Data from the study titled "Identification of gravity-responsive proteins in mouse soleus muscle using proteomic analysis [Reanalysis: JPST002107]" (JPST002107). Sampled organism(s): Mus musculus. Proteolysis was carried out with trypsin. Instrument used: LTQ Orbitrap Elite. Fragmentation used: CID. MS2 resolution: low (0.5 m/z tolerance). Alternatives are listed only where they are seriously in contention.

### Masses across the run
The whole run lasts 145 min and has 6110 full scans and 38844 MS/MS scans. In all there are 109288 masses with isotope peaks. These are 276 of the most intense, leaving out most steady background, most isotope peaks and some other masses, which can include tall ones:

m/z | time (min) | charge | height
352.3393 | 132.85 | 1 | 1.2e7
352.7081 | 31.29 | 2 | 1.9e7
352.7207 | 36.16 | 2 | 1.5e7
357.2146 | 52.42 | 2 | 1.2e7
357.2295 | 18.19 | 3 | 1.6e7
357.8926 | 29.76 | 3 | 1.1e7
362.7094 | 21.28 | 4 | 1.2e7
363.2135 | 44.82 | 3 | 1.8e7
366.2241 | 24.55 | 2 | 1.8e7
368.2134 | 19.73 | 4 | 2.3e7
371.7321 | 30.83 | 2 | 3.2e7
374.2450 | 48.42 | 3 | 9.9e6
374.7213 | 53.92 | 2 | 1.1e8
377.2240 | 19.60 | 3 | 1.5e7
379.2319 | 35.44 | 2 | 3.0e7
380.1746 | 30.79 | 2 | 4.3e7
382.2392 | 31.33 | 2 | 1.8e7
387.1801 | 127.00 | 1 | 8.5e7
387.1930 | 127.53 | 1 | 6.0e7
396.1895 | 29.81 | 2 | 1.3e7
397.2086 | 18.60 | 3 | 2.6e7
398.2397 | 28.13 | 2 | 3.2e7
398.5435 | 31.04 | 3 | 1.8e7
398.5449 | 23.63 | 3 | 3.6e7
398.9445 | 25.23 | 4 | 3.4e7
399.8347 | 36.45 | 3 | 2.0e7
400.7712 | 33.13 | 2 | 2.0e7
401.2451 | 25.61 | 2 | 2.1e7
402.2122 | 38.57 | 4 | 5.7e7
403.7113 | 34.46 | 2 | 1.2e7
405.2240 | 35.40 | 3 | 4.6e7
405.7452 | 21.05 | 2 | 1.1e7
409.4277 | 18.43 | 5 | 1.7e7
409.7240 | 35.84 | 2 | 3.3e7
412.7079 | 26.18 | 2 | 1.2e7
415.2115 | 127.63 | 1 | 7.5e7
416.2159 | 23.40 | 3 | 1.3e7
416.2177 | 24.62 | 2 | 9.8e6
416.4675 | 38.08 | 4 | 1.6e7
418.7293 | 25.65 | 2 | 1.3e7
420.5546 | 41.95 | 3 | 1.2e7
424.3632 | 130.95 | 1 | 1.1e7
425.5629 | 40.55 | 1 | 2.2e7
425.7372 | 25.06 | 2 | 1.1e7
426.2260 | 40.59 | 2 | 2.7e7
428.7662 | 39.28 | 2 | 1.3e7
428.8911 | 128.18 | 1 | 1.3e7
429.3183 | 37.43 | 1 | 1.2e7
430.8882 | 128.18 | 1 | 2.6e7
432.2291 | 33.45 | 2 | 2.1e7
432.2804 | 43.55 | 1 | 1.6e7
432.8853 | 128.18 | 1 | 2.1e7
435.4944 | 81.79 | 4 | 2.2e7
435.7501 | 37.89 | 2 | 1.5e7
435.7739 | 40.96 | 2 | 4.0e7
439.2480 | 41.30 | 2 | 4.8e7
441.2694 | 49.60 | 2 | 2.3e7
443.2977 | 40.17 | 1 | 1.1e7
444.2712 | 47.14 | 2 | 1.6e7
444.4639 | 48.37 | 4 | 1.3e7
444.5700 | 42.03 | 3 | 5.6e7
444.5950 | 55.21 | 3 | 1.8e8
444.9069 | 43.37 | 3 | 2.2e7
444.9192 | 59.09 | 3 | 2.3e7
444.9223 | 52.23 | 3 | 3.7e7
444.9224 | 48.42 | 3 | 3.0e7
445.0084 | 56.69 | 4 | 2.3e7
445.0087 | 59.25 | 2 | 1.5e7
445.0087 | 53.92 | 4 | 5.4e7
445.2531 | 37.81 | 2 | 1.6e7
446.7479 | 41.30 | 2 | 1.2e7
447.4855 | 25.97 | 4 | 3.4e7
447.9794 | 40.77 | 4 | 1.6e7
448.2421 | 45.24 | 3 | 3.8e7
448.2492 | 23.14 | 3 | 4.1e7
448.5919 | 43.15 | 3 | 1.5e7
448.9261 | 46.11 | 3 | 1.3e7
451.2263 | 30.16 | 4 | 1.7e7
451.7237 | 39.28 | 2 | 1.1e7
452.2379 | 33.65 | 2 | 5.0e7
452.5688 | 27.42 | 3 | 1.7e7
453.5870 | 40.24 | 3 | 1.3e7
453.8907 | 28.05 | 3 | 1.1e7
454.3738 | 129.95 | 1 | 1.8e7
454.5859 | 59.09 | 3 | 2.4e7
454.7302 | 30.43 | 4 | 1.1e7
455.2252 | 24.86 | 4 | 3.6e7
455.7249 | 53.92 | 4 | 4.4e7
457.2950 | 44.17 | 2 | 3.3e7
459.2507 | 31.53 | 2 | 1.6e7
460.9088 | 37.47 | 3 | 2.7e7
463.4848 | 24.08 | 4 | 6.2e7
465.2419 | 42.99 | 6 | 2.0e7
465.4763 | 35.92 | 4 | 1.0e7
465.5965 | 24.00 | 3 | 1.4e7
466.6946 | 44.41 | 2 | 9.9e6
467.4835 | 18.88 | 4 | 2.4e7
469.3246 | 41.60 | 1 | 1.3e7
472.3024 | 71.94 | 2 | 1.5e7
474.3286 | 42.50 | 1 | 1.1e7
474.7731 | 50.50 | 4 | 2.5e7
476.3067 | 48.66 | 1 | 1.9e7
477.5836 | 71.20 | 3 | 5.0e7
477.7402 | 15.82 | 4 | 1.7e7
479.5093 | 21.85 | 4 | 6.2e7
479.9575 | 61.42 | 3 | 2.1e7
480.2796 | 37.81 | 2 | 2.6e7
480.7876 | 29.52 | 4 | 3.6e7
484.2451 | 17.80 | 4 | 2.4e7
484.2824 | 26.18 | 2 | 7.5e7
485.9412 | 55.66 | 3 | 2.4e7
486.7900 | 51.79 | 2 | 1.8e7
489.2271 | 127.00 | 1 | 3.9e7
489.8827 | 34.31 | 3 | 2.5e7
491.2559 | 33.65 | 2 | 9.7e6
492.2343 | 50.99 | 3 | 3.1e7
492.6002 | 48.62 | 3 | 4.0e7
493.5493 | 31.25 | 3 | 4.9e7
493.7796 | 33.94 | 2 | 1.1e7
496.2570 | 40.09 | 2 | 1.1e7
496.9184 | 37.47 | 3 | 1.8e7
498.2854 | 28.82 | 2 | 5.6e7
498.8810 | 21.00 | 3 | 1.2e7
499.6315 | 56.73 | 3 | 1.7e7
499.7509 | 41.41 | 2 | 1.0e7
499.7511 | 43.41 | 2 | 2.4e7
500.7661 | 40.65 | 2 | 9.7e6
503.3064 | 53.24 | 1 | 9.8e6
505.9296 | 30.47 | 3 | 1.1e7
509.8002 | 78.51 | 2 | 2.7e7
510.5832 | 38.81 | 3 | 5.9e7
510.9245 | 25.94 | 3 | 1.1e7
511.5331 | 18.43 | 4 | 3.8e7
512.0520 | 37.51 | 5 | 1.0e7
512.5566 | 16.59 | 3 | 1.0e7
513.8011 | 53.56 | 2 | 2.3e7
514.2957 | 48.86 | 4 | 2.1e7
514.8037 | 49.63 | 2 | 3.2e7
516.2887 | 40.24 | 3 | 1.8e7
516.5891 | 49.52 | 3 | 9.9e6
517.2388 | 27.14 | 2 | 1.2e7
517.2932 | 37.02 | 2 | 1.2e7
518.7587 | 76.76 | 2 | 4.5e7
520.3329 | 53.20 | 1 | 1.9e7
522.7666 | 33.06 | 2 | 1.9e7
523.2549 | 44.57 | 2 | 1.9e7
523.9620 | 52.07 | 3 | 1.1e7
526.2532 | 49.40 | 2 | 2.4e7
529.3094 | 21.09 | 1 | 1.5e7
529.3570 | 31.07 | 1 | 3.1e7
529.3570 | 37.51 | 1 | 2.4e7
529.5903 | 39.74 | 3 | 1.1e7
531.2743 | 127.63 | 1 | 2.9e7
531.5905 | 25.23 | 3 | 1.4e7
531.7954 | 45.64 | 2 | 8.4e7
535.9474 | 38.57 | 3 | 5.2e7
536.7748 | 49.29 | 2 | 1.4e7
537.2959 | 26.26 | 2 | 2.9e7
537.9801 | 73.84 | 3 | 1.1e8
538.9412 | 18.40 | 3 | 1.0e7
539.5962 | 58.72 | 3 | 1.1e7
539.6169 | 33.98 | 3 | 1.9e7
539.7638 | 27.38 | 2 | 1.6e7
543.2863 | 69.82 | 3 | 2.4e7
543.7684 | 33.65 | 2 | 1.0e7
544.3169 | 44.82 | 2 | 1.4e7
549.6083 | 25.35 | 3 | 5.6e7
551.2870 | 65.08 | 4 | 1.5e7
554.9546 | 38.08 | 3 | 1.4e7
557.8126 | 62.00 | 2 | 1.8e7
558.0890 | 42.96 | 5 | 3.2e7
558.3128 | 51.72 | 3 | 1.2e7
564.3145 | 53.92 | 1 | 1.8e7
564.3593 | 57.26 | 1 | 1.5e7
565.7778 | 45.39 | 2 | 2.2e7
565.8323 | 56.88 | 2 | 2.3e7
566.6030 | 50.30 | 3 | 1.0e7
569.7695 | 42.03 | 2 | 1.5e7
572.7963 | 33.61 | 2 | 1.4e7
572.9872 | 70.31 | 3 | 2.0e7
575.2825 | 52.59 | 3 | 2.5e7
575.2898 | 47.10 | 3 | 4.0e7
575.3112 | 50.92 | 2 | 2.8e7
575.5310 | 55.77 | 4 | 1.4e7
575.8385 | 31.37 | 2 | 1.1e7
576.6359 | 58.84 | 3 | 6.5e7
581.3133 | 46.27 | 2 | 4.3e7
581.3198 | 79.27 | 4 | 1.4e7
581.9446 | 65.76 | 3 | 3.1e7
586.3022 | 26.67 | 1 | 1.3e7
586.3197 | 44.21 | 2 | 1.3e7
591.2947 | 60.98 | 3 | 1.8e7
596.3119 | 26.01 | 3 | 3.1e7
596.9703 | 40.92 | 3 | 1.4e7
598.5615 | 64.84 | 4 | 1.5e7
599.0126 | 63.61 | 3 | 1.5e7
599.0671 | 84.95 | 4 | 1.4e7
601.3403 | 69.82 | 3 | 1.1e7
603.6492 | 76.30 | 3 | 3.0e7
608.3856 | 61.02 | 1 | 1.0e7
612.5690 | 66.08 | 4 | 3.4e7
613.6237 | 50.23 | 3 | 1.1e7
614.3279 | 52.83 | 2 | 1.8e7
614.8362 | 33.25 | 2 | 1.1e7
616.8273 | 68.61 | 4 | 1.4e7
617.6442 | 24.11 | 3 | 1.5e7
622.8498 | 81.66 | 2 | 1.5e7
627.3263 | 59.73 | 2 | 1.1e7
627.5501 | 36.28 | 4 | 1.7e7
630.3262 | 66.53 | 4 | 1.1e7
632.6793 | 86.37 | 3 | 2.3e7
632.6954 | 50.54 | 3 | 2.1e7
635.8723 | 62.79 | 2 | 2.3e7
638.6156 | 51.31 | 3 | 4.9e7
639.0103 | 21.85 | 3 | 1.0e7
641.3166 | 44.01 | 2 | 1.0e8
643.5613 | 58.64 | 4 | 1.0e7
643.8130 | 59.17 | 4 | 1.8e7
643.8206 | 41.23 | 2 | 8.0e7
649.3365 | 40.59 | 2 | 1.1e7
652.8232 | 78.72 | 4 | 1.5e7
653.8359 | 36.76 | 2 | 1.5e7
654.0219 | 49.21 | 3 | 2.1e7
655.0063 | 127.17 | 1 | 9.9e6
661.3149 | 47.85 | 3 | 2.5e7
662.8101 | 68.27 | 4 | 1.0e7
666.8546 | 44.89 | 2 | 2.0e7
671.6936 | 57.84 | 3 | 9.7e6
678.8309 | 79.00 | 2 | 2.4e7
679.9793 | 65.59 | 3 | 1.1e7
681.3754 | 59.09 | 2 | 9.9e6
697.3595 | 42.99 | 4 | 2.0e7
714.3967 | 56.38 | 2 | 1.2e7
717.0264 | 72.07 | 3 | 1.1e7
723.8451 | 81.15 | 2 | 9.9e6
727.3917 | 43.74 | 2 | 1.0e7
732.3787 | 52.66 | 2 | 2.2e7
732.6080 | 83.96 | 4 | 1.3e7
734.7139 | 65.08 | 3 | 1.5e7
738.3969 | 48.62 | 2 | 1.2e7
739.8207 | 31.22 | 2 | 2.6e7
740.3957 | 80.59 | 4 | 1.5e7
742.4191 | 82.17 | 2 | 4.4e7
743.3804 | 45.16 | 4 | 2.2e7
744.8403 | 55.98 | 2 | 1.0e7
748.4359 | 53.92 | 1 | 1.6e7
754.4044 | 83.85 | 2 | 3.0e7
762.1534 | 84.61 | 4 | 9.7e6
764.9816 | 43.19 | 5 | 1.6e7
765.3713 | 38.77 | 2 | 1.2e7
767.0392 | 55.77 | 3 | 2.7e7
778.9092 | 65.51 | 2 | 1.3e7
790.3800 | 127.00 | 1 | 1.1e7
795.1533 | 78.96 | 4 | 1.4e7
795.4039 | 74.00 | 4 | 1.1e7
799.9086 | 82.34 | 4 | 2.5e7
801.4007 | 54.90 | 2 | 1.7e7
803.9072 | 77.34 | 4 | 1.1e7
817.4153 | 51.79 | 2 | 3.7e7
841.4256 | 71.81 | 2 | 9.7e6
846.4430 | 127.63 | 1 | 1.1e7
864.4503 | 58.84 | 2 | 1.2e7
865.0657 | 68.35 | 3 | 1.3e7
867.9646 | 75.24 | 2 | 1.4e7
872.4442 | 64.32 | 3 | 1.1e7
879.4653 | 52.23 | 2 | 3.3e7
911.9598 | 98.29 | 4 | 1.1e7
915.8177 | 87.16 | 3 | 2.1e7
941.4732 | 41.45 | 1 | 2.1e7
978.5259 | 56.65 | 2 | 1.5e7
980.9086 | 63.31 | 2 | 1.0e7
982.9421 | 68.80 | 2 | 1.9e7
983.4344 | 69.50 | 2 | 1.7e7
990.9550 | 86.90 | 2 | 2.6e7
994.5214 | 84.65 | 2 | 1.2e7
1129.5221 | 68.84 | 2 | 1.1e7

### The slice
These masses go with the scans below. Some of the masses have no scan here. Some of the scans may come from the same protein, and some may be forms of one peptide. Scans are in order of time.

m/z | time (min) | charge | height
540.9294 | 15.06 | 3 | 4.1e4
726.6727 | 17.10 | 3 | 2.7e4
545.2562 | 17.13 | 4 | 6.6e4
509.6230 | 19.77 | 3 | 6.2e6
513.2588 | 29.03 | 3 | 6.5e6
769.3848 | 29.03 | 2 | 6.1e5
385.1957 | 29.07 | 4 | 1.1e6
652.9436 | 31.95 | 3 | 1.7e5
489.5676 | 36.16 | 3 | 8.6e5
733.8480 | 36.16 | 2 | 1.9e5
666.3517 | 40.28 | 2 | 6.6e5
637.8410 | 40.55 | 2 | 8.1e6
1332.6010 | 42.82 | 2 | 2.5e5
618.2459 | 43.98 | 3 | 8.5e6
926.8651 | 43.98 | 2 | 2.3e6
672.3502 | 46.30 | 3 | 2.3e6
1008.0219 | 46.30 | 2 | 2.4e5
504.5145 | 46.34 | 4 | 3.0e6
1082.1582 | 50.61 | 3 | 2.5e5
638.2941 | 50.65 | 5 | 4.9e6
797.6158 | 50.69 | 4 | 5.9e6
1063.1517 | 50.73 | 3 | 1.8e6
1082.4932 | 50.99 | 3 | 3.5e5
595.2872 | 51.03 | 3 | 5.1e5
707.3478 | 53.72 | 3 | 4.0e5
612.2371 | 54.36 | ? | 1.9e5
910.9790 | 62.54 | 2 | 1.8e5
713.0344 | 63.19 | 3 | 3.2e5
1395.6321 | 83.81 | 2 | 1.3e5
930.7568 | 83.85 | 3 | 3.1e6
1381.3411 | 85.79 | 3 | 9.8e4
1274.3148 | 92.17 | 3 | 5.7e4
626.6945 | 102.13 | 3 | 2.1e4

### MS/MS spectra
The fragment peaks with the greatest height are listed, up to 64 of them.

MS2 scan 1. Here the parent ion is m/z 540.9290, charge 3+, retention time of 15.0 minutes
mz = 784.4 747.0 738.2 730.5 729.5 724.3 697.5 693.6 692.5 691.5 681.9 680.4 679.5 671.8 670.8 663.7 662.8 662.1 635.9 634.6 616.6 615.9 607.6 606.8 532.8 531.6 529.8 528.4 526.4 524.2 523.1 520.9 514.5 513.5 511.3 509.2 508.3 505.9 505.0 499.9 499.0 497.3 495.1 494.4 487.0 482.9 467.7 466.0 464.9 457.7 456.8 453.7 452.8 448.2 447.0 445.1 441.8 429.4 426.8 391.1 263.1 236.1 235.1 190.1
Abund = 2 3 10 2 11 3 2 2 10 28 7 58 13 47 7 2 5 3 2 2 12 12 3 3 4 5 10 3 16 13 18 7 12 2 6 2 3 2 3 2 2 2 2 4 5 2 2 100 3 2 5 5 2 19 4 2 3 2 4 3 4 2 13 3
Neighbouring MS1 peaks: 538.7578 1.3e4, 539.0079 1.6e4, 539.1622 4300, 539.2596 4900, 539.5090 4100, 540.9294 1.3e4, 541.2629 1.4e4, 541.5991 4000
Peptide candidates:
  YVQK(cam)DGRHC(cam)C(cam)LK: toss-up, 45%
From: Four and a half LIM domains protein 1 (Fhl1, P97447), if the peptide is right
Labelled peaks: 235.1 a(2), 263.1 b(2), 391.1 b(3), 466.0 y(7)++, 514.5 y(8)-H2O++, 523.1 y(8)++, 615.9 y(9)++, 691.5 b(5), 692.5 b(5) iso1, 729.5 y(11)++, 738.2 b(11)++

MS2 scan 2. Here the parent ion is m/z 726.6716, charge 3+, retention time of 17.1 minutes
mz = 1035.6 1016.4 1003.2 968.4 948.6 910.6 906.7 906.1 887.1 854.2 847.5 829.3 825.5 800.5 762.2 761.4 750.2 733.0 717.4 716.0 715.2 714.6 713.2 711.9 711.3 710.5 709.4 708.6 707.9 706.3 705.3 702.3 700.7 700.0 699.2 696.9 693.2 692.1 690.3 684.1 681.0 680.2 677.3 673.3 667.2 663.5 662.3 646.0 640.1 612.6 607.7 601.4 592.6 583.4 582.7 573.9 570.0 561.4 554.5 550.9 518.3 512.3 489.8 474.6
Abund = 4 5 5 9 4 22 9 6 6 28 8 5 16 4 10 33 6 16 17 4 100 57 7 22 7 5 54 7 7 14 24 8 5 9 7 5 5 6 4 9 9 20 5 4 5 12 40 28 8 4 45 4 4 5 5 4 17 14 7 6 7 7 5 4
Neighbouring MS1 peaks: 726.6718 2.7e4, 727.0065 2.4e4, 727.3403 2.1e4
Peptide candidates:
  QDDLGKGGNEESTK(cam)TGNAGSR: very likely, 85%
From: Superoxide dismutase [Cu-Zn] (Sod1, P08228)
Labelled peaks: 561.4 y(6), 570.0 y(17)+++, 607.7 y(18)+++, 646.0 y(19)+++, 662.3 y(7), 714.6 b(7), 733.0 y(14)++, 761.4 y(15)++, 825.5 y(16)++, 847.5 y(8), 854.2 y(17)++, 910.6 y(18)++, 948.6 y(9), 968.4 y(19)++, 1035.6 y(10)

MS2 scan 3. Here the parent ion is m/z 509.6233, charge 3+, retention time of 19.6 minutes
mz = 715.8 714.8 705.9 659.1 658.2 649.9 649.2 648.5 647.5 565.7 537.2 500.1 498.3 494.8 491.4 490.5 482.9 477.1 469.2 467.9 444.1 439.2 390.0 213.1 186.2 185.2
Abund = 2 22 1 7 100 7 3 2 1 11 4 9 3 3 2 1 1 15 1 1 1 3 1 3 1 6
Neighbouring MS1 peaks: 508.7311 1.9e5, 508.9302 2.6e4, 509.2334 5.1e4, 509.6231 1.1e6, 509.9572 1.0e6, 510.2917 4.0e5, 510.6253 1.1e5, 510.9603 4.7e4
Peptide candidates:
  VLGKPK(cam)QEELNSK: long shot, 35%
  VLGK(cam)PKQEELNSK: long shot, 20%
  VLGKPKQE(cam)ELNSK: long shot, 10%
From: Myosin light chain 3 (Myl3, P09542), if the peptide is right
Labelled peaks (top candidate): 185.2 a(2), 213.1 b(2), 439.2 y(11)+++, 477.1 y(12)+++ or b(5)-H2O, 565.7 y(9)++, 658.2 y(11)++, 714.8 y(12)++

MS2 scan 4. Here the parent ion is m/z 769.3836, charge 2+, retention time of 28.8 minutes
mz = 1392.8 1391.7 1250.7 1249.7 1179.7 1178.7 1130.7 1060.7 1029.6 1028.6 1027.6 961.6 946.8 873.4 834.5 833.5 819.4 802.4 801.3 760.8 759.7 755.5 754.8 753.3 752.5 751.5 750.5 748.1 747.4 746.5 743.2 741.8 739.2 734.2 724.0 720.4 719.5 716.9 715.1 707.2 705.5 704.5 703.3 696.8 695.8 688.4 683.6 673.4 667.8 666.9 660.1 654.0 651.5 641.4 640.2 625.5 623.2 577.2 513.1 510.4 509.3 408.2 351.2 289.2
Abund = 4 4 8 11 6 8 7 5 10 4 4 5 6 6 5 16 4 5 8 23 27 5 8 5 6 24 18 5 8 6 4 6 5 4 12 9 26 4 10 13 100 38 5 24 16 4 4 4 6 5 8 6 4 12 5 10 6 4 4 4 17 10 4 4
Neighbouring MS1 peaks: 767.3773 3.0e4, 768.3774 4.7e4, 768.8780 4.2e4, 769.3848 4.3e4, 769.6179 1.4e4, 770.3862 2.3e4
Peptide candidates:
  KC(cam)AGC(cam)KNPITGFGK: near certain, 99%
From: Four and a half LIM domains protein 1 (Fhl1, P97447)
Labelled peaks: 289.2 b(2), 351.2 y(3), 408.2 y(4), 509.3 y(5), 510.4 y(5) iso1, 577.2 b(5), 625.5 y(12)++, 688.4 b(6)-NH3, 705.5 y(13)++ or b(6), 719.5 y(7), 720.4 y(7) iso1, 801.3 b(7)-H2O, 819.4 b(7), 833.5 y(8), 834.5 y(8) iso1, 961.6 y(9), 1029.6 b(9), 1130.7 b(10), 1178.7 y(11), 1179.7 y(11) iso1, 1249.7 y(12), 1250.7 y(12) iso1

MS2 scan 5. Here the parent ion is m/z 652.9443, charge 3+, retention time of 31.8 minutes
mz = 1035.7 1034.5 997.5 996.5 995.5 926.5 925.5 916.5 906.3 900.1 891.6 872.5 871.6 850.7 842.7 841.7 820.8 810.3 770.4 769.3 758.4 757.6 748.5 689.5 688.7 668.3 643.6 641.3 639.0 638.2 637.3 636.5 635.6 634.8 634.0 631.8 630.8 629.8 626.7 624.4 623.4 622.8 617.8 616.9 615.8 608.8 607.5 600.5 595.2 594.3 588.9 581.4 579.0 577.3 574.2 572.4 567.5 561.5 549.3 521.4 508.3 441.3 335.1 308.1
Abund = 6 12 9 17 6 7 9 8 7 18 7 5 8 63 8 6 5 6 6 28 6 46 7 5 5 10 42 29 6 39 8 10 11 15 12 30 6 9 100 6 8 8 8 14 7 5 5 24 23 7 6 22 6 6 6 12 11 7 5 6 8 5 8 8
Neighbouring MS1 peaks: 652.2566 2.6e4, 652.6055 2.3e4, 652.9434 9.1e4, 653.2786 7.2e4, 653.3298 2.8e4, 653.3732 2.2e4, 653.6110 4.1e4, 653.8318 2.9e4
Peptide candidates:
  GTVWHK(cam)DC(cam)FTC(cam)SNC(cam)K: toss-up, 50%
  GTVWHKD(cam)C(cam)FTC(cam)SNC(cam)K: long shot, 20%
  GTVWH(cam)KDC(cam)FTC(cam)SNC(cam)K: long shot, 5%
From: Four and a half LIM domains protein 1 (Fhl1, P97447), if the peptide is right
Labelled peaks (top candidate): 441.3 b(7)++, 508.3 y(4), 521.4 b(8)++, 567.5 y(12)+++, 581.4 b(5), 595.2 b(9)++, 600.5 y(13)+++, 634.0 y(14)+++, 668.3 y(5), 688.7 y(10)++, 757.6 y(11)++, 769.3 y(6), 770.4 y(6) iso1, 850.7 y(12)++, 900.1 y(13)++, 916.5 y(7)

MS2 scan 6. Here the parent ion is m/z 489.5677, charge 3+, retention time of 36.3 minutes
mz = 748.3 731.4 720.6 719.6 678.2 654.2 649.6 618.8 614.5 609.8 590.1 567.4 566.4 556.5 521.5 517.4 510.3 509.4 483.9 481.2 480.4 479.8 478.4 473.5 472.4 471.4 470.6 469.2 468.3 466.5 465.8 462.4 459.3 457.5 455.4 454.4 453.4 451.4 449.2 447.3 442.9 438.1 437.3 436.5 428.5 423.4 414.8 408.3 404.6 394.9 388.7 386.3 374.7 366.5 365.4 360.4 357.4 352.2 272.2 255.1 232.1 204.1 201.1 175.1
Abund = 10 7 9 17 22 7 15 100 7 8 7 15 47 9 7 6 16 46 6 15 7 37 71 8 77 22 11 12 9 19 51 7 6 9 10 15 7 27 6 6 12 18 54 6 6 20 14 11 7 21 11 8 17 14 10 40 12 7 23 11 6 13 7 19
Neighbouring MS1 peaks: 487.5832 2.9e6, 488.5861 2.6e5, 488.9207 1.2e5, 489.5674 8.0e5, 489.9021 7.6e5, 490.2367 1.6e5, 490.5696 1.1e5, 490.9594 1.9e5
Against scan 4, the neutral mass is about 71.07 Da lighter. Shared peaks include scan 4's y(4), y(5) and y(7). Shifted by that mass, divided by the ion's charge: that scan's b(7) to 748.3 (b(6) here), y(12)++ to 590.1 (y(10)++ here).
Peptide candidates:
  C(cam)AGC(cam)K(cam)NPITGFGK: likely, 70%
From: Four and a half LIM domains protein 1 (Fhl1, P97447), if the peptide is right
Labelled peaks: 204.1 y(2) or a(2), 232.1 b(2), 360.4 y(7)++, 374.7 b(6)++, 408.3 y(4), 423.4 b(7)++, 449.2 b(4), 479.8 b(8)++, 509.4 y(5), 510.3 y(5) iso1, 590.1 y(10)++, 618.8 y(11)++, 719.6 y(7), 720.6 y(7) iso1, 748.3 b(6)

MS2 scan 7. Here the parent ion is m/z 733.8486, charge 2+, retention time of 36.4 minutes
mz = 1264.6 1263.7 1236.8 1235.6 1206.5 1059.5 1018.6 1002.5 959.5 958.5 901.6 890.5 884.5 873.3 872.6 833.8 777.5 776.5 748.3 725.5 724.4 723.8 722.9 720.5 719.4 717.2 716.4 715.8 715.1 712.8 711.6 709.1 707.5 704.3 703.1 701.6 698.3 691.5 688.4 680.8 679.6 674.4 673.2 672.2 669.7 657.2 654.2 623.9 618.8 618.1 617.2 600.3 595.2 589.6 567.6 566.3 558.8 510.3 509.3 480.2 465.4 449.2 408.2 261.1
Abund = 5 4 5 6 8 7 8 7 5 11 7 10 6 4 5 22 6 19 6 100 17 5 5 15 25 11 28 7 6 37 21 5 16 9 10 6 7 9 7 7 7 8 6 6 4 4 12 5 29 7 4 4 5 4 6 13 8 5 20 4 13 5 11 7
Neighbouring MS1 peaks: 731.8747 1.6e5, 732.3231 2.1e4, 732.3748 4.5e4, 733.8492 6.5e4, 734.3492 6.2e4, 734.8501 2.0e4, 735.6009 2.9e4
Peptide candidates: unidentified

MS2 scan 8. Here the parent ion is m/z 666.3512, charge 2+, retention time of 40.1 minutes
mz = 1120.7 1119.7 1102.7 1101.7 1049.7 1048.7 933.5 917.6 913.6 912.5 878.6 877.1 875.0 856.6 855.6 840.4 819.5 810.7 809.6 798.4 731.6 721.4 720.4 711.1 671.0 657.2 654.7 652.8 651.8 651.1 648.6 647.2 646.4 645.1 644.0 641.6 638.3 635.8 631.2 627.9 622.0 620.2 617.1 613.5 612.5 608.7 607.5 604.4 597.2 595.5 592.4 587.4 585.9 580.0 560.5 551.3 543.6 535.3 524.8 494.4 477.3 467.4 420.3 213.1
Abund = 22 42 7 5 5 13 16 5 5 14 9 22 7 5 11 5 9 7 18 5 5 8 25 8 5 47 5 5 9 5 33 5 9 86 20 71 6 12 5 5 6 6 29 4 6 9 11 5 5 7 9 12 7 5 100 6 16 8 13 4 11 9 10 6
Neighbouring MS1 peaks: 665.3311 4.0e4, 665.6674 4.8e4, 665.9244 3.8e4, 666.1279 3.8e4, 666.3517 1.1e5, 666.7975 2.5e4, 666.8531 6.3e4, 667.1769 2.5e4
Peptide candidates:
  VIADNVK(cam)DWSK: toss-up, 55%
  VIADNVKD(cam)WSK: long shot, 15%
From: Triosephosphate isomerase (Tpi1, P17751), if the peptide is right
Labelled peaks (top candidate): 420.3 y(3), 467.4 y(7)++, 524.8 y(8)++, 535.3 y(4), 560.5 y(9)++, 595.5 b(6)-NH3, 612.5 b(6), 617.1 y(10)++, 657.2 p-H2O++, 720.4 y(5), 721.4 y(5) iso1, 819.5 y(6), 912.5 b(8), 913.6 b(8) iso1, 933.5 y(7), 1048.7 y(8), 1049.7 y(8) iso1, 1101.7 y(9)-H2O, 1102.7 y(9)-NH3, 1119.7 y(9), 1120.7 y(9) iso1

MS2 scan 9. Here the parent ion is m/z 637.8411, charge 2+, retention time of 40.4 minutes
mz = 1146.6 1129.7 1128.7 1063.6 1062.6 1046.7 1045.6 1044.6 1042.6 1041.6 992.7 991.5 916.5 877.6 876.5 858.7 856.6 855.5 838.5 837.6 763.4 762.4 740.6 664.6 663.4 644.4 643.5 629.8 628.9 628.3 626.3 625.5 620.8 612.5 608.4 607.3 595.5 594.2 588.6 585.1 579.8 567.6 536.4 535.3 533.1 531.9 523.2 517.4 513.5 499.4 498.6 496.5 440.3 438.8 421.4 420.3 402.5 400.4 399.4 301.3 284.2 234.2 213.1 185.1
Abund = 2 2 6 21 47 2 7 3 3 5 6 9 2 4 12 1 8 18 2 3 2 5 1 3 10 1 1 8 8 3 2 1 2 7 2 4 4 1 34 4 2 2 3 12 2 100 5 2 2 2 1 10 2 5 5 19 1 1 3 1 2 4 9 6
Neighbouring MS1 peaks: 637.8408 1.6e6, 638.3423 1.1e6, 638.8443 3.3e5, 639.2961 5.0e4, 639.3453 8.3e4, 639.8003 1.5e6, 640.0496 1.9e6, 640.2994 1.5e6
Peptide candidates:
  VIADNVKDWSK: near certain, 99%
From: Triosephosphate isomerase (Tpi1, P17751)
Labelled peaks: 213.1 b(2), 234.2 y(2), 399.4 b(4), 420.3 y(3), 421.4 y(3) iso1, 438.8 y(7)++, 496.5 y(8)++, 531.9 y(9)++, 535.3 y(4), 536.4 y(4) iso1, 588.6 y(10)++, 595.5 b(6)-NH3, 628.9 p-H2O++, 663.4 y(5), 762.4 y(6), 763.4 y(6) iso1, 837.6 b(8)-H2O, 855.5 b(8), 856.6 b(8) iso1, 876.5 y(7), 877.6 y(7) iso1, 991.5 y(8), 992.7 y(8) iso1, 1041.6 b(9), 1042.6 b(9) iso1, 1044.6 y(9)-H2O, 1045.6 y(9)-NH3, 1046.7 y(9)-NH3 iso1, 1062.6 y(9), 1063.6 y(9) iso1, 1128.7 b(10), 1129.7 b(10) iso1

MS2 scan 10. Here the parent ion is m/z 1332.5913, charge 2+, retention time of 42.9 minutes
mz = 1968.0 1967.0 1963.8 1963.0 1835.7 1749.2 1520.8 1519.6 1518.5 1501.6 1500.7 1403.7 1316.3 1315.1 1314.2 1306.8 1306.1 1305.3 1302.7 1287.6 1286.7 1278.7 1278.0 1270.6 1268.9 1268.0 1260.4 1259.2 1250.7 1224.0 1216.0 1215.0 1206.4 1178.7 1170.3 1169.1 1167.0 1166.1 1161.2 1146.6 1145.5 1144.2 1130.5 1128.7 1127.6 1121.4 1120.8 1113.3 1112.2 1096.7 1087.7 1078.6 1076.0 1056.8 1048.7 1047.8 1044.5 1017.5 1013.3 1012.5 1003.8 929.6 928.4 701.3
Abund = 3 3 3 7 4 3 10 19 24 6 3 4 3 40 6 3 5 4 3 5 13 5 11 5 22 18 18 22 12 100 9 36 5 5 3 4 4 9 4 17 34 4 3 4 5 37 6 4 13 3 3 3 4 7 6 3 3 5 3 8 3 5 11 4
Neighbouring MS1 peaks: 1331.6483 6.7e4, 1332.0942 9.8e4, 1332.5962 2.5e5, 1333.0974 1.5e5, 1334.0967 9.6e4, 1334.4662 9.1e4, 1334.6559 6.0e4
Peptide candidates:
  C(cam)FDKFC(cam)ANTC(cam)VDC(cam)RKPISADAK with an M+1 precursor: long shot, 35%
  C(cam)FDKFC(cam)ANTC(cam)VDC(cam)R(cit)KPISADAK: long shot, 25%
  C(cam)FDKFC(cam)AN(deam)TC(cam)VDC(cam)RKPISADAK: long shot, 15%
From: Four and a half LIM domains protein 1 (Fhl1, P97447), if the peptide is right
Labelled peaks (top candidate): 701.3 y(7), 1112.2 y(19)-H2O++, 1121.4 y(19)++, 1144.2 b(9), 1145.5 y(10), 1146.6 y(10) iso1, 1166.1 b(19)++, 1224.0 b(20)++, 1259.2 b(21)++, 1500.7 b(12)-H2O, 1518.5 b(12)

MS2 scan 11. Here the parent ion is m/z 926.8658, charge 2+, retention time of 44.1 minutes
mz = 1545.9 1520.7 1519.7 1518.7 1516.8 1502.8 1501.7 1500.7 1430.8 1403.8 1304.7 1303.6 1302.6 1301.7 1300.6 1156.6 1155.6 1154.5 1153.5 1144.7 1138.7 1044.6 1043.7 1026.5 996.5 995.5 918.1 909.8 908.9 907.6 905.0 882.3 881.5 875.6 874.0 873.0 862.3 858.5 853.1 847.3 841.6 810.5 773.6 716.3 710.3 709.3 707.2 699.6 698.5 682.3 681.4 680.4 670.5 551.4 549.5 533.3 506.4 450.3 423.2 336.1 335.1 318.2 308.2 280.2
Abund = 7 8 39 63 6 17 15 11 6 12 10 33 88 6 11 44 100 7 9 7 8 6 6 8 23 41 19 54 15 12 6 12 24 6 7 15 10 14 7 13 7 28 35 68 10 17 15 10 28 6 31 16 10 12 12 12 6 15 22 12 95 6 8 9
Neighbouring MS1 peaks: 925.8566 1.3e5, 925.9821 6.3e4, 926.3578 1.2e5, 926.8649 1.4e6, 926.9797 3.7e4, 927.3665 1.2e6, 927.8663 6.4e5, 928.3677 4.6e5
Peptide candidates:
  C(cam)FDKFC(cam)ANTC(cam)VDC(cam)R: near certain, 99%
From: Four and a half LIM domains protein 1 (Fhl1, P97447)
Labelled peaks: 280.2 a(2), 308.2 b(2), 318.2 y(2)-NH3, 335.1 y(2), 423.2 b(3), 450.3 y(3), 533.3 b(4)-H2O, 549.5 y(4), 551.4 b(4), 670.5 a(5), 680.4 b(5)-H2O, 681.4 b(5)-NH3, 682.3 b(5)-NH3 iso1, 698.5 b(5), 699.6 b(5) iso1, 709.3 y(5), 710.3 y(5) iso1, 773.6 y(12)++, 810.5 y(6), 841.6 b(6)-NH3, 847.3 y(13)++, 858.5 b(6), 918.1 p-H2O++, 995.5 y(8), 996.5 y(8) iso1, 1026.5 b(8)-NH3, 1043.7 b(8), 1144.7 b(9), 1155.6 y(9), 1156.6 y(9) iso1, 1302.6 y(10), 1303.6 y(10) iso1, 1403.8 b(11), 1430.8 y(11), 1500.7 b(12)-H2O, 1501.7 b(12)-NH3, 1518.7 b(12), 1519.7 b(12) iso1, 1545.9 y(12)

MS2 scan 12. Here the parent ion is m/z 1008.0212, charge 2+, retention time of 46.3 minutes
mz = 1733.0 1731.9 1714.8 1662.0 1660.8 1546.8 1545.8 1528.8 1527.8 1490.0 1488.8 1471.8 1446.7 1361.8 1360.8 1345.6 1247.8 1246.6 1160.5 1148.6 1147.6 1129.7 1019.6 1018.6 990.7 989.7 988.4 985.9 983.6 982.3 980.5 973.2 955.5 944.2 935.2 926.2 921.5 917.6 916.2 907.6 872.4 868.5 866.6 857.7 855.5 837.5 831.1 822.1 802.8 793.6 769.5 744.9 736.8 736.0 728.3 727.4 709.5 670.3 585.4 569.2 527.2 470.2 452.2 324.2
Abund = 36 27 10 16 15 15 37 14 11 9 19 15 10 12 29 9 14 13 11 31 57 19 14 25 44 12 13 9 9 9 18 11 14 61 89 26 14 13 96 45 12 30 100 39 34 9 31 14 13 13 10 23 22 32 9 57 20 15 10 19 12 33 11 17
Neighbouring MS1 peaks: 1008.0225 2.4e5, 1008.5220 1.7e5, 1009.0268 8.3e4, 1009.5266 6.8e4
Peptide candidates:
  AIVAGDQNVEYKGTVWHK: near certain, 99%
From: Four and a half LIM domains protein 1 (Fhl1, P97447)
Labelled peaks: 452.2 y(3)-H2O, 470.2 y(3), 527.2 b(6), 569.2 y(4), 670.3 y(5), 727.4 y(6), 728.3 y(6) iso1, 736.0 y(12)-H2O++, 744.9 y(12)++, 769.5 b(8), 793.6 y(13)-H2O++, 831.1 y(14)++, 837.5 y(7)-H2O, 855.5 y(7), 866.6 y(15)++ or b(16)++, 868.5 b(9), 916.2 y(16)++, 935.2 b(17)++, 980.5 b(10)-NH3, 1018.6 y(8), 1019.6 y(8) iso1, 1129.7 y(9)-H2O, 1147.6 y(9), 1148.6 y(9) iso1, 1160.5 b(11), 1246.6 y(10), 1345.6 b(13), 1360.8 y(11), 1361.8 y(11) iso1, 1446.7 b(14), 1471.8 y(12)-NH3, 1488.8 y(12), 1490.0 y(12) iso1, 1527.8 b(15)-H2O, 1528.8 b(15)-NH3, 1545.8 b(15), 1546.8 b(15) iso1, 1660.8 y(14), 1714.8 y(15)-NH3 or b(16)-NH3, 1731.9 y(15) or b(16)

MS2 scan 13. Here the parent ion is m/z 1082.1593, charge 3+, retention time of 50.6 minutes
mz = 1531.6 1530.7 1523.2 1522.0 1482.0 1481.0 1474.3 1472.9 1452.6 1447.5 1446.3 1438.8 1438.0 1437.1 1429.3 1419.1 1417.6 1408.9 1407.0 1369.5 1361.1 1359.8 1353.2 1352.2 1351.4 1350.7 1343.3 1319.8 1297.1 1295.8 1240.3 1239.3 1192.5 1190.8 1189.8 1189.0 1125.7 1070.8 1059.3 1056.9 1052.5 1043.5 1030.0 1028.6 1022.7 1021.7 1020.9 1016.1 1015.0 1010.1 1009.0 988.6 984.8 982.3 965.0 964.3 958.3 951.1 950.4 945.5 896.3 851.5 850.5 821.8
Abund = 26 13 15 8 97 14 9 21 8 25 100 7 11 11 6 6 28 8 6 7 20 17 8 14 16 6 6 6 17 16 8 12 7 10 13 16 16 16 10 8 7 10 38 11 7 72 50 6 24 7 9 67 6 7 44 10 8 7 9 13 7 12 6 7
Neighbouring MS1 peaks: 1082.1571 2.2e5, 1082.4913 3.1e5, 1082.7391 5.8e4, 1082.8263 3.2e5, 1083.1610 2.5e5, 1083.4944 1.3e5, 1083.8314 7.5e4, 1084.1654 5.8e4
Peptide candidates:
  AIVAGDQNVEYK(cam)GTVWHKDC(cam)FTC(cam)SNC(cam)K: long shot, 20%
  AIVAGDQNVE(cam)YKGTVWHKDC(cam)FTC(cam)SNC(cam)K: long shot, 5%
From: Four and a half LIM domains protein 1 (Fhl1, P97447), if the peptide is right
Labelled peaks (top candidate): 821.8 y(12)++, 850.5 b(9)-H2O, 851.5 b(9)-NH3, 950.4 y(15)++, 964.3 y(23)+++, 1020.9 y(25)+++, 1059.3 y(8)-NH3, 1189.0 y(18)++, 1295.8 y(20)++, 1359.8 y(21)++, 1481.0 y(24)++, 1530.7 y(25)++

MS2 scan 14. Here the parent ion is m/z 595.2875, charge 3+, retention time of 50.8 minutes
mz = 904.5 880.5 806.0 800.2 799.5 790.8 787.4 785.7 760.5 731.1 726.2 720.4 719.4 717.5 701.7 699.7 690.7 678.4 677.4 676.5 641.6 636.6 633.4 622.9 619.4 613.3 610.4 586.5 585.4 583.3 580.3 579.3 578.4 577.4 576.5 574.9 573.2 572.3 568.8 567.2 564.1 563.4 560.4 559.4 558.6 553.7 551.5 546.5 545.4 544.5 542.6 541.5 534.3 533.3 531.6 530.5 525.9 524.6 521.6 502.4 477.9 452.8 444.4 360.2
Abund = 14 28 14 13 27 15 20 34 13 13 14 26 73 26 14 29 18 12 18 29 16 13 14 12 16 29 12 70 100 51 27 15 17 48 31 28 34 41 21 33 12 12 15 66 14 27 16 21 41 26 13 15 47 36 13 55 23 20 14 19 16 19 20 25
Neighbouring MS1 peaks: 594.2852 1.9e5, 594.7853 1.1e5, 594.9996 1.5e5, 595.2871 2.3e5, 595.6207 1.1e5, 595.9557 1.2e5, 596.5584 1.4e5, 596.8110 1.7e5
Peptide candidates:
  GEMK(cam)ITYGQC(cam)GDVLR: toss-up, 45%
  GEM(cam)KITYGQC(cam)GDVLR: long shot, 20%
  (cam)-GEMKITYGQC(cam)GDVLR: long shot, 5%
From: Myosin light chain 3 (Myl3, P09542) (or a close relative), if the peptide is right
Labelled peaks (top candidate): 452.8 y(8)++, 502.4 y(4), 533.3 b(9)++, 534.3 y(9)++, 559.4 y(5), 560.4 y(5) iso1, 576.5 y(14)+++, 613.3 b(10)++, 641.6 y(11)++, 717.5 b(6), 719.4 y(6), 720.4 y(6) iso1, 799.5 y(13)++, 880.5 b(7), 904.5 y(8)

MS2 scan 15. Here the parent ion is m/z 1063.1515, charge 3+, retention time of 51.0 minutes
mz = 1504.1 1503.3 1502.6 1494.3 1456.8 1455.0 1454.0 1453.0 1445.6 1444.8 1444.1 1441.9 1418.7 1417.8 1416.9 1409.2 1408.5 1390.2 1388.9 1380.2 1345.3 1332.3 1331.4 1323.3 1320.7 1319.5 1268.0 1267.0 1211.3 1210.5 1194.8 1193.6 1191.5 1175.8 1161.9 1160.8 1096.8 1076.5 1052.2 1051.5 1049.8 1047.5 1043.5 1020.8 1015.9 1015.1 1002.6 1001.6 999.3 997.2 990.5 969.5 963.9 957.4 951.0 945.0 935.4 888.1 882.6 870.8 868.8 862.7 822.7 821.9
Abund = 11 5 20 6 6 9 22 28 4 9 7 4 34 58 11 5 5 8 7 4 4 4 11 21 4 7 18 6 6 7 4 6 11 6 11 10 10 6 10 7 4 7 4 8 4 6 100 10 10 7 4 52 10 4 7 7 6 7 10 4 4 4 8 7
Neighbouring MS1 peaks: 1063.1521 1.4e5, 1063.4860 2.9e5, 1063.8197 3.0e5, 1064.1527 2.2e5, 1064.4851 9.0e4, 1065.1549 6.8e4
Compared with scan 12, this peptide measures about 1172.40 Da heavier. Shifted by that mass, divided by the ion's charge: that scan's y(12)++ to 1331.4 (y(21)++ here), y(14)++ to 1416.9 (y(23)++ here), y(16)++ to 1502.6 (y(25)++ here).
Peptide candidates:
  AIVAGDQNVEYKGTVWHKDC(cam)FTC(cam)SNC(cam)K: near certain, 99%
From: Four and a half LIM domains protein 1 (Fhl1, P97447)
Labelled peaks: 999.3 b(18)++, 1076.5 y(8), 1160.8 y(18)++, 1191.5 y(9), 1267.0 y(20)++, 1319.5 y(10), 1320.7 y(10) iso1, 1331.4 y(21)++, 1416.9 y(23)++, 1453.0 y(24)++, 1502.6 y(25)++

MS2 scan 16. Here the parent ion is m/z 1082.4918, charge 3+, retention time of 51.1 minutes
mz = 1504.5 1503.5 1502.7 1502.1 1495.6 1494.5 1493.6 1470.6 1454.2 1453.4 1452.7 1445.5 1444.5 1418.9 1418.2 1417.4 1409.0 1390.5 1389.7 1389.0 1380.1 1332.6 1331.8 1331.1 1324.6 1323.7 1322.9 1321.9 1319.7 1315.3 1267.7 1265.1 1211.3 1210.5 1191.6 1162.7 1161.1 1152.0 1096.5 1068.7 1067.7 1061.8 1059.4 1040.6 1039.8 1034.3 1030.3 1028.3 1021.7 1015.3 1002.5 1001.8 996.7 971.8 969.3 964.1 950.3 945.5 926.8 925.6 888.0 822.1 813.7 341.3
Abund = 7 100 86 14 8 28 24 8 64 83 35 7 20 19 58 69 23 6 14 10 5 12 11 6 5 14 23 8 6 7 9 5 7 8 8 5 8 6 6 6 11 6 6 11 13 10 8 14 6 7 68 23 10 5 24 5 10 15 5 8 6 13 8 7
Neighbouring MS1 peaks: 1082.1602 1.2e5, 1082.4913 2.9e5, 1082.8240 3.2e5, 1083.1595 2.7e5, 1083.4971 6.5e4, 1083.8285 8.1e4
Peptide candidates: unknown

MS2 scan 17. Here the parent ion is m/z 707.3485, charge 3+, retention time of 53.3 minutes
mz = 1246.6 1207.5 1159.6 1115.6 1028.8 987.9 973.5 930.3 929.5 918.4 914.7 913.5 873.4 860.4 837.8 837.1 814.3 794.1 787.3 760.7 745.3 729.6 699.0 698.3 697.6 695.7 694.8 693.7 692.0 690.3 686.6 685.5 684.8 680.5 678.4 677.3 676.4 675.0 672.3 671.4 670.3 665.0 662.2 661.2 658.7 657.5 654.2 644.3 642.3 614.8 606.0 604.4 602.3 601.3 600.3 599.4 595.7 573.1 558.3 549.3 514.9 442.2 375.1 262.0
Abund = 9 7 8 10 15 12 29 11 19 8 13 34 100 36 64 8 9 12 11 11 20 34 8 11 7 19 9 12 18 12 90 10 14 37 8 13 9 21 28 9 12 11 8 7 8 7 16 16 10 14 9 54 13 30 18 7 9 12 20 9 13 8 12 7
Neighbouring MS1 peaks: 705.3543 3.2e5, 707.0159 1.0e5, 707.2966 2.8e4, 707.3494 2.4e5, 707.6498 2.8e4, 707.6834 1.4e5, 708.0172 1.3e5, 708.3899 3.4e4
Peptide candidates:
  KDLLTENVPYC(cam)DAPTQKQ: very likely, 90%
From: Complex III assembly factor LYRM7 (Lyrm7, Q9DA03)
Labelled peaks: 442.2 a(4), 601.3 y(5), 602.3 y(5) iso1, 604.4 y(10)++, 654.2 y(11)++ or y(6)-H2O, 672.3 y(6), 760.7 b(13)++, 787.3 y(7), 814.3 b(7), 873.4 y(15)-H2O++, 913.5 b(8), 914.7 b(8) iso1, 1207.5 y(10)

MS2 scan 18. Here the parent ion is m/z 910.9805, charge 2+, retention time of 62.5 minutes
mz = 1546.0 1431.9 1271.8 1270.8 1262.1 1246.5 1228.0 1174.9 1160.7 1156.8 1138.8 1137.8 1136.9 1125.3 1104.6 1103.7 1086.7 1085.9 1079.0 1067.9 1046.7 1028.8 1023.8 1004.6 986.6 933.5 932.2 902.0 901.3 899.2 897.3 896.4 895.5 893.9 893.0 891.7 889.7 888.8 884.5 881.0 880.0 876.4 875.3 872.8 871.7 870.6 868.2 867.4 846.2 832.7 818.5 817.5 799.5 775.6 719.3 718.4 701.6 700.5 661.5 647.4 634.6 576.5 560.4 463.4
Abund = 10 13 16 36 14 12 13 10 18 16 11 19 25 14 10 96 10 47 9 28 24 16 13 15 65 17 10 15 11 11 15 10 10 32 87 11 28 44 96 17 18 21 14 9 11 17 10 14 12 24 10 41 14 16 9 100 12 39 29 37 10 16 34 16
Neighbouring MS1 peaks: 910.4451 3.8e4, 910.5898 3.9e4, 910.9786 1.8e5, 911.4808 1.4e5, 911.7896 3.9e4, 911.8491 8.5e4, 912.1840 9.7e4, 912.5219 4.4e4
Peptide candidates:
  (cam)-IYELAAGGTAVGTGLNTR: likely, 75%
From: Fumarate hydratase, mitochondrial (Fh, P97807), if the peptide is right
Labelled peaks: 463.4 b(3), 560.4 y(5), 576.5 b(4), 647.4 b(5), 661.5 y(6), 700.5 b(6)-H2O, 701.6 b(6)-H2O iso1, 718.4 y(7) or b(6), 775.6 b(7), 799.5 y(8)-H2O, 817.5 y(8), 818.5 y(8) iso1, 870.6 y(9)-H2O, 871.7 y(9)-H2O iso1, 888.8 y(9), 889.7 y(9) iso1, 902.0 p-H2O++, 933.5 b(9), 986.6 b(10)-H2O, 1004.6 b(10), 1046.7 y(11), 1103.7 y(12), 1104.6 y(12) iso1, 1160.7 b(12), 1431.9 b(15), 1546.0 b(16)

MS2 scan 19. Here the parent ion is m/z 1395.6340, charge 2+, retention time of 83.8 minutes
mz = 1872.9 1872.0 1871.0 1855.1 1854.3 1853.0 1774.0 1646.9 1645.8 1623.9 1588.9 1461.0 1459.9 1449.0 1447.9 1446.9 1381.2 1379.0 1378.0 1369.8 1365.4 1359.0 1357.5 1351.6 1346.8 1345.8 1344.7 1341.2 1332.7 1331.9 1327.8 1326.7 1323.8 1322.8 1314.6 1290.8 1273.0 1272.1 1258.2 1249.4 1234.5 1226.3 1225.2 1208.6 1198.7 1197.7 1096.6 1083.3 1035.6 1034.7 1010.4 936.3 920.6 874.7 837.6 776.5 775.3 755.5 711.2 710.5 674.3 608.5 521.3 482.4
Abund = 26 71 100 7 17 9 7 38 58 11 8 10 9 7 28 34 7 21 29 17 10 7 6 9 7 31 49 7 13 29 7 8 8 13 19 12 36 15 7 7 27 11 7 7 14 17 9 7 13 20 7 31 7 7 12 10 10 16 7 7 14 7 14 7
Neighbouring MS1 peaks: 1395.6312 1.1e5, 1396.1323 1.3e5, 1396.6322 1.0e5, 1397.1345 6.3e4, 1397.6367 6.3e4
Peptide candidates:
  (pyro)-QVIGTGSFFPKGEDFYC(cam)VTC(cam)HETK: near certain, 99%
From: Four and a half LIM domains protein 1 (Fhl1, P97447)
Labelled peaks: 482.4 b(5), 521.3 b(6)-H2O, 608.5 b(7)-H2O, 674.3 y(5), 755.5 b(8)-H2O, 874.7 y(7), 920.6 b(9), 936.3 y(15)++, 1034.7 y(8), 1035.6 y(8) iso1, 1083.3 y(17)++, 1197.7 y(9), 1198.7 y(9) iso1, 1234.5 y(21)++, 1290.8 y(22)++, 1322.8 b(23)++, 1326.7 y(10)-H2O, 1344.7 y(10), 1345.8 y(10) iso1, 1446.9 b(14), 1447.9 b(14) iso1, 1459.9 y(11), 1461.0 y(11) iso1, 1588.9 y(12), 1645.8 y(13), 1646.9 y(13) iso1, 1774.0 y(14), 1853.0 y(15)-H2O, 1871.0 y(15), 1872.0 y(15) iso1

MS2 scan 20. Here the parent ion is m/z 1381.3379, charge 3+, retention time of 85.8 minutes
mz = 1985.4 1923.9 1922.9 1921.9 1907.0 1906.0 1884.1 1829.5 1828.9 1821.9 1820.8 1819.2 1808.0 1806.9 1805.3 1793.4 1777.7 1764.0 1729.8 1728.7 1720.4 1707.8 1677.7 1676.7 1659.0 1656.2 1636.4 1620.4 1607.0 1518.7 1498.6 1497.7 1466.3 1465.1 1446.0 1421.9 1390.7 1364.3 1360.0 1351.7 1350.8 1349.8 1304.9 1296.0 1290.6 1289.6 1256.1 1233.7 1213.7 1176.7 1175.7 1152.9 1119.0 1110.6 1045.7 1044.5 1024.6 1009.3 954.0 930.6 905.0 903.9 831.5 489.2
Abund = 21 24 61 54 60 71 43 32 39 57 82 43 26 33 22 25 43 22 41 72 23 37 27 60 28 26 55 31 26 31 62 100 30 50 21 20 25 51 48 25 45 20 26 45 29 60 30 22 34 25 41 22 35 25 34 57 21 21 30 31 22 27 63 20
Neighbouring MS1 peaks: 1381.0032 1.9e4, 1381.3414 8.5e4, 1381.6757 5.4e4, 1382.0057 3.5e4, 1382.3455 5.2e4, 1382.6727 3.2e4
Peptide candidates:
  AADEVAEGKLNDHFPLVVWQ(deam)TGSGTQTNMNVNEVISNR: long shot, 30%
  AADEVAEGKLNDHFPLVVWQTGSGTQ(deam)TNMNVNEVISNR: long shot, 15%
  AADEVAEGKLN(deam)DHFPLVVWQTGSGTQTNMNVNEVISNR: long shot, 10%
From: Fumarate hydratase, mitochondrial (Fh, P97807), if the peptide is right
Labelled peaks (top candidate): 489.2 y(4), 831.5 y(7), 903.9 b(17)++, 930.6 y(8), 1044.5 y(9), 1045.7 y(9) iso1, 1119.0 y(20)++, 1175.7 y(10), 1176.7 y(10) iso1, 1213.7 b(12), 1233.7 b(23)++, 1289.6 y(11), 1290.6 y(11) iso1, 1296.0 y(35)+++, 1350.8 b(13), 1351.7 b(13) iso1, 1390.7 y(12), 1465.1 y(26)++, 1497.7 b(14), 1498.6 b(14) iso1, 1518.7 y(13), 1607.0 b(30)++, 1636.4 y(29)++, 1656.2 b(31)++, 1676.7 y(15), 1677.7 y(15) iso1, 1707.8 b(16), 1728.7 y(31)++, 1764.0 y(16), 1777.7 b(33)++, 1793.4 y(32)++, 1806.9 b(17), 1808.0 b(17) iso1, 1820.8 y(17), 1821.9 y(17) iso1, 1828.9 y(33)++, 1884.1 b(35)++, 1906.0 b(18), 1907.0 b(18) iso1, 1921.9 y(18), 1922.9 y(18) iso1

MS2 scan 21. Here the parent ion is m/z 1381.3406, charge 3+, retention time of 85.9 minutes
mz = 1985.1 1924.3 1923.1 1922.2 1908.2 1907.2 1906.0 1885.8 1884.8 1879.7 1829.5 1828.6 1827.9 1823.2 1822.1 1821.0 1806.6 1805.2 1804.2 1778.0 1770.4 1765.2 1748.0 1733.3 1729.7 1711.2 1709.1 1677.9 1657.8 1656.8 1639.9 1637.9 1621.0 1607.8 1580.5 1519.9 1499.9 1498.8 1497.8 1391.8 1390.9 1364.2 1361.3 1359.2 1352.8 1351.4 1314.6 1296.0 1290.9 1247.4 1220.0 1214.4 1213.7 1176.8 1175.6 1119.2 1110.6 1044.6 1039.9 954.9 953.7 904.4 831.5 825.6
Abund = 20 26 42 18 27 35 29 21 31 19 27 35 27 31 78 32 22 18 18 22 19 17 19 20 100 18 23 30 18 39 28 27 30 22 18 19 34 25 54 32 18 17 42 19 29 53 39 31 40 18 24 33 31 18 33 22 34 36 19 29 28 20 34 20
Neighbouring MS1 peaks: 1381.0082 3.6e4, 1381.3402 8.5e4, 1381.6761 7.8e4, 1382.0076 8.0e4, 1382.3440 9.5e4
Peptide candidates:
  AADEVAEGKLNDHFPLVVWQTGSGTQTNMNVNEVISNR with an M+1 precursor: toss-up, 40%
  AADEVAEGKLNDHFPLVVWQTGSGTQTN(deam)MNVNEVISNR: long shot, 35%
  AADEVAEGKLNDHFPLVVWQTGSGTQ(deam)TNMNVNEVISNR: long shot, 10%
From: Fumarate hydratase, mitochondrial (Fh, P97807), if the peptide is right
Labelled peaks (top candidate): 831.5 y(7), 904.4 b(17)++, 953.7 b(18)++, 1044.6 y(9), 1110.6 b(20)++, 1175.6 y(10), 1176.8 y(10) iso1, 1213.7 b(12), 1497.8 b(14), 1498.8 b(14) iso1, 1821.0 y(17), 1828.6 y(33)++, 1906.0 b(18), 1907.2 b(18) iso1

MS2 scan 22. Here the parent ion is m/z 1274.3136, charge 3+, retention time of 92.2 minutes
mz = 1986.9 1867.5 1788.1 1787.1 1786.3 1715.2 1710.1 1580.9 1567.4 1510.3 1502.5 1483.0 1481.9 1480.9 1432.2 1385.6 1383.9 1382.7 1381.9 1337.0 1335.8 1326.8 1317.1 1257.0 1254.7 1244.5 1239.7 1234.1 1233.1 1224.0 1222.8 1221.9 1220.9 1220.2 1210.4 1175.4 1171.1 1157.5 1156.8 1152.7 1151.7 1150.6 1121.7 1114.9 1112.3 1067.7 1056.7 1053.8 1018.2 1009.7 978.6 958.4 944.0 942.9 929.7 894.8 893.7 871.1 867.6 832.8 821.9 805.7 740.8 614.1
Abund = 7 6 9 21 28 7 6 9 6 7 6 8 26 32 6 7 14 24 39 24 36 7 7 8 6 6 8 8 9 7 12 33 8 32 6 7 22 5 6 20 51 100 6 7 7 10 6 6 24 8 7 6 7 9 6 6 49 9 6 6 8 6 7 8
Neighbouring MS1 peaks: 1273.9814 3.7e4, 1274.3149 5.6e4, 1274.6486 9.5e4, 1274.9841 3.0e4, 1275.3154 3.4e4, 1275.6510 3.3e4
Peptide candidates:
  KKC(cam)LGELIC(cam)TLNAANVPAGTEVVC(cam)APPTAYIDFAR with an M+1 precursor: likely, 80%
From: Triosephosphate isomerase (Tpi1, P17751), if the peptide is right
Labelled peaks: 893.7 b(16)++, 942.9 b(8), 944.0 b(8) iso1, 1018.2 y(19)++, 1053.8 y(9), 1056.7 b(20)++, 1067.7 y(20)++ or b(30)+++, 1112.3 b(21)-H2O++, 1150.6 y(10), 1151.7 y(10) iso1, 1220.2 b(23)++, 1221.9 y(11), 1222.8 y(11) iso1, 1317.1 b(11), 1326.8 b(25)-H2O++, 1335.8 b(25)++, 1381.9 y(12), 1382.7 y(12) iso1, 1480.9 y(13), 1481.9 y(13) iso1, 1786.3 b(16), 1787.1 b(16) iso1

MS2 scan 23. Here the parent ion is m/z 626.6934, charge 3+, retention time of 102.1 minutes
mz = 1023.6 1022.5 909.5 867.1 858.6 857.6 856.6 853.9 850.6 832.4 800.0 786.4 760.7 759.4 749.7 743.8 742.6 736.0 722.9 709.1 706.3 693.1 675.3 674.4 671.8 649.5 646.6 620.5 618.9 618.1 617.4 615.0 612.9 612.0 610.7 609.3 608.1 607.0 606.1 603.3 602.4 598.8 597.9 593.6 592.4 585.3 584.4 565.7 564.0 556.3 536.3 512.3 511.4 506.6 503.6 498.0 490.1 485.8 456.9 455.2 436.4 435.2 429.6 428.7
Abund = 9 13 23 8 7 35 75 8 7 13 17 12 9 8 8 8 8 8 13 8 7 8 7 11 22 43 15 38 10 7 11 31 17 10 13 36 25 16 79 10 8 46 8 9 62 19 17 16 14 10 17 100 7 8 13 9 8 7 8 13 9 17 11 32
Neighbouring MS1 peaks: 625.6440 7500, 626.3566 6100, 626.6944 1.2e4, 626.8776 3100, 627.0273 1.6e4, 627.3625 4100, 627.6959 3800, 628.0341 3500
Peptide candidates:
  (carb)-KEGGLGPLNIPLLADVTK: toss-up, 60%
  K(carb)EGGLGPLNIPLLADVTK: long shot, 20%
From: Peroxiredoxin-2 (Prdx2, Q61171), if the peptide is right
Labelled peaks (top candidate): 428.7 y(8)++, 512.3 b(10)++, 585.3 b(6), 598.8 y(11)++, 646.6 y(6), 709.1 b(14)++, 759.4 y(7), 856.6 y(8), 857.6 y(8) iso1, 909.5 b(9), 1022.5 b(10), 1023.6 b(10) iso1

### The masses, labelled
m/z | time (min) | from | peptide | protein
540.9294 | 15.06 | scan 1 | YVQK(cam)DGRHC(cam)C(cam)LK (only a guess) | Fhl1, if the peptide is right
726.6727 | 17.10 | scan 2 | QDDLGKGGNEESTK(cam)TGNAGSR | Sod1
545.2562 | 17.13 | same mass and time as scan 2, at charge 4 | QDDLGKGGNEESTK(cam)TGNAGSR | Sod1
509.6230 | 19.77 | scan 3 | VLGKPK(cam)QEELNSK (only a guess) | Myl3, if the peptide is right
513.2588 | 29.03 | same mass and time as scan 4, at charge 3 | KC(cam)AGC(cam)KNPITGFGK | Fhl1
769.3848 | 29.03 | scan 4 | KC(cam)AGC(cam)KNPITGFGK | Fhl1
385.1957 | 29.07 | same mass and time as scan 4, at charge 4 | KC(cam)AGC(cam)KNPITGFGK | Fhl1
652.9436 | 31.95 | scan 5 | GTVWHK(cam)DC(cam)FTC(cam)SNC(cam)K (uncertain) | Fhl1, if the peptide is right
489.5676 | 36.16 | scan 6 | C(cam)AGC(cam)K(cam)NPITGFGK (uncertain) | Fhl1, if the peptide is right
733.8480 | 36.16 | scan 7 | no label | -
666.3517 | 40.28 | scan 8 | VIADNVK(cam)DWSK (uncertain) | Tpi1, if the peptide is right
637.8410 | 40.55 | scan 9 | VIADNVKDWSK | Tpi1
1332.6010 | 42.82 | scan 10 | C(cam)FDKFC(cam)ANTC(cam)VDC(cam)RKPISADAK with an M+1 precursor (only a guess) | Fhl1, if the peptide is right
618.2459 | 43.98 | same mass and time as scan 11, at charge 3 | C(cam)FDKFC(cam)ANTC(cam)VDC(cam)R | Fhl1
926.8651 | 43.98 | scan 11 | C(cam)FDKFC(cam)ANTC(cam)VDC(cam)R | Fhl1
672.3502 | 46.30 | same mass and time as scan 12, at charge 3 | AIVAGDQNVEYKGTVWHK | Fhl1
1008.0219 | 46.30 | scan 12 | AIVAGDQNVEYKGTVWHK | Fhl1
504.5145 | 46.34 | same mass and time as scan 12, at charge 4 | AIVAGDQNVEYKGTVWHK | Fhl1
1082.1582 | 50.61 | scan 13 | AIVAGDQNVEYK(cam)GTVWHKDC(cam)FTC(cam)SNC(cam)K (only a guess) | Fhl1, if the peptide is right
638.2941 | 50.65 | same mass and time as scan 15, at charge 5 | AIVAGDQNVEYKGTVWHKDC(cam)FTC(cam)SNC(cam)K | Fhl1
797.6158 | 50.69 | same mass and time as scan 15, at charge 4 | AIVAGDQNVEYKGTVWHKDC(cam)FTC(cam)SNC(cam)K | Fhl1
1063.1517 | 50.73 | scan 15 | AIVAGDQNVEYKGTVWHKDC(cam)FTC(cam)SNC(cam)K | Fhl1
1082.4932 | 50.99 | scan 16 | no label | -
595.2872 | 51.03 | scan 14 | GEMK(cam)ITYGQC(cam)GDVLR (only a guess) | Myl3 (or a close relative), if the peptide is right
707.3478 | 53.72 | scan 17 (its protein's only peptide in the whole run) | KDLLTENVPYC(cam)DAPTQKQ | Lyrm7 (rests on one peptide)
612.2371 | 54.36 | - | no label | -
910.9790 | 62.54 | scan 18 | (cam)-IYELAAGGTAVGTGLNTR (uncertain) | Fh, if the peptide is right
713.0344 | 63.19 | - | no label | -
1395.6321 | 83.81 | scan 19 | (pyro)-QVIGTGSFFPKGEDFYC(cam)VTC(cam)HETK | Fhl1
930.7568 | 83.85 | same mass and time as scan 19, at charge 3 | (pyro)-QVIGTGSFFPKGEDFYC(cam)VTC(cam)HETK | Fhl1
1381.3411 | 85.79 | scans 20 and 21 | AADEVAEGKLNDHFPLVVWQTGSGTQTNMNVNEVISNR with an M+1 precursor (only a guess) | Fh, if the peptide is right
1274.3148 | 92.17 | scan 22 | KKC(cam)LGELIC(cam)TLNAANVPAGTEVVC(cam)APPTAYIDFAR with an M+1 precursor (uncertain) | Tpi1, if the peptide is right
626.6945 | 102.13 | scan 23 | (carb)-KEGGLGPLNIPLLADVTK (uncertain) | Prdx2, if the peptide is right

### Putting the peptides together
- Scans 4, 11, 12, 15 and 19: 5 peptides of Four and a half LIM domains protein 1 (Fhl1, P97447). These scans cover residues 31-44, 107-157 and 220-233 of its 280 residues. Scans 1, 5, 6, 10 and 13 may belong here too.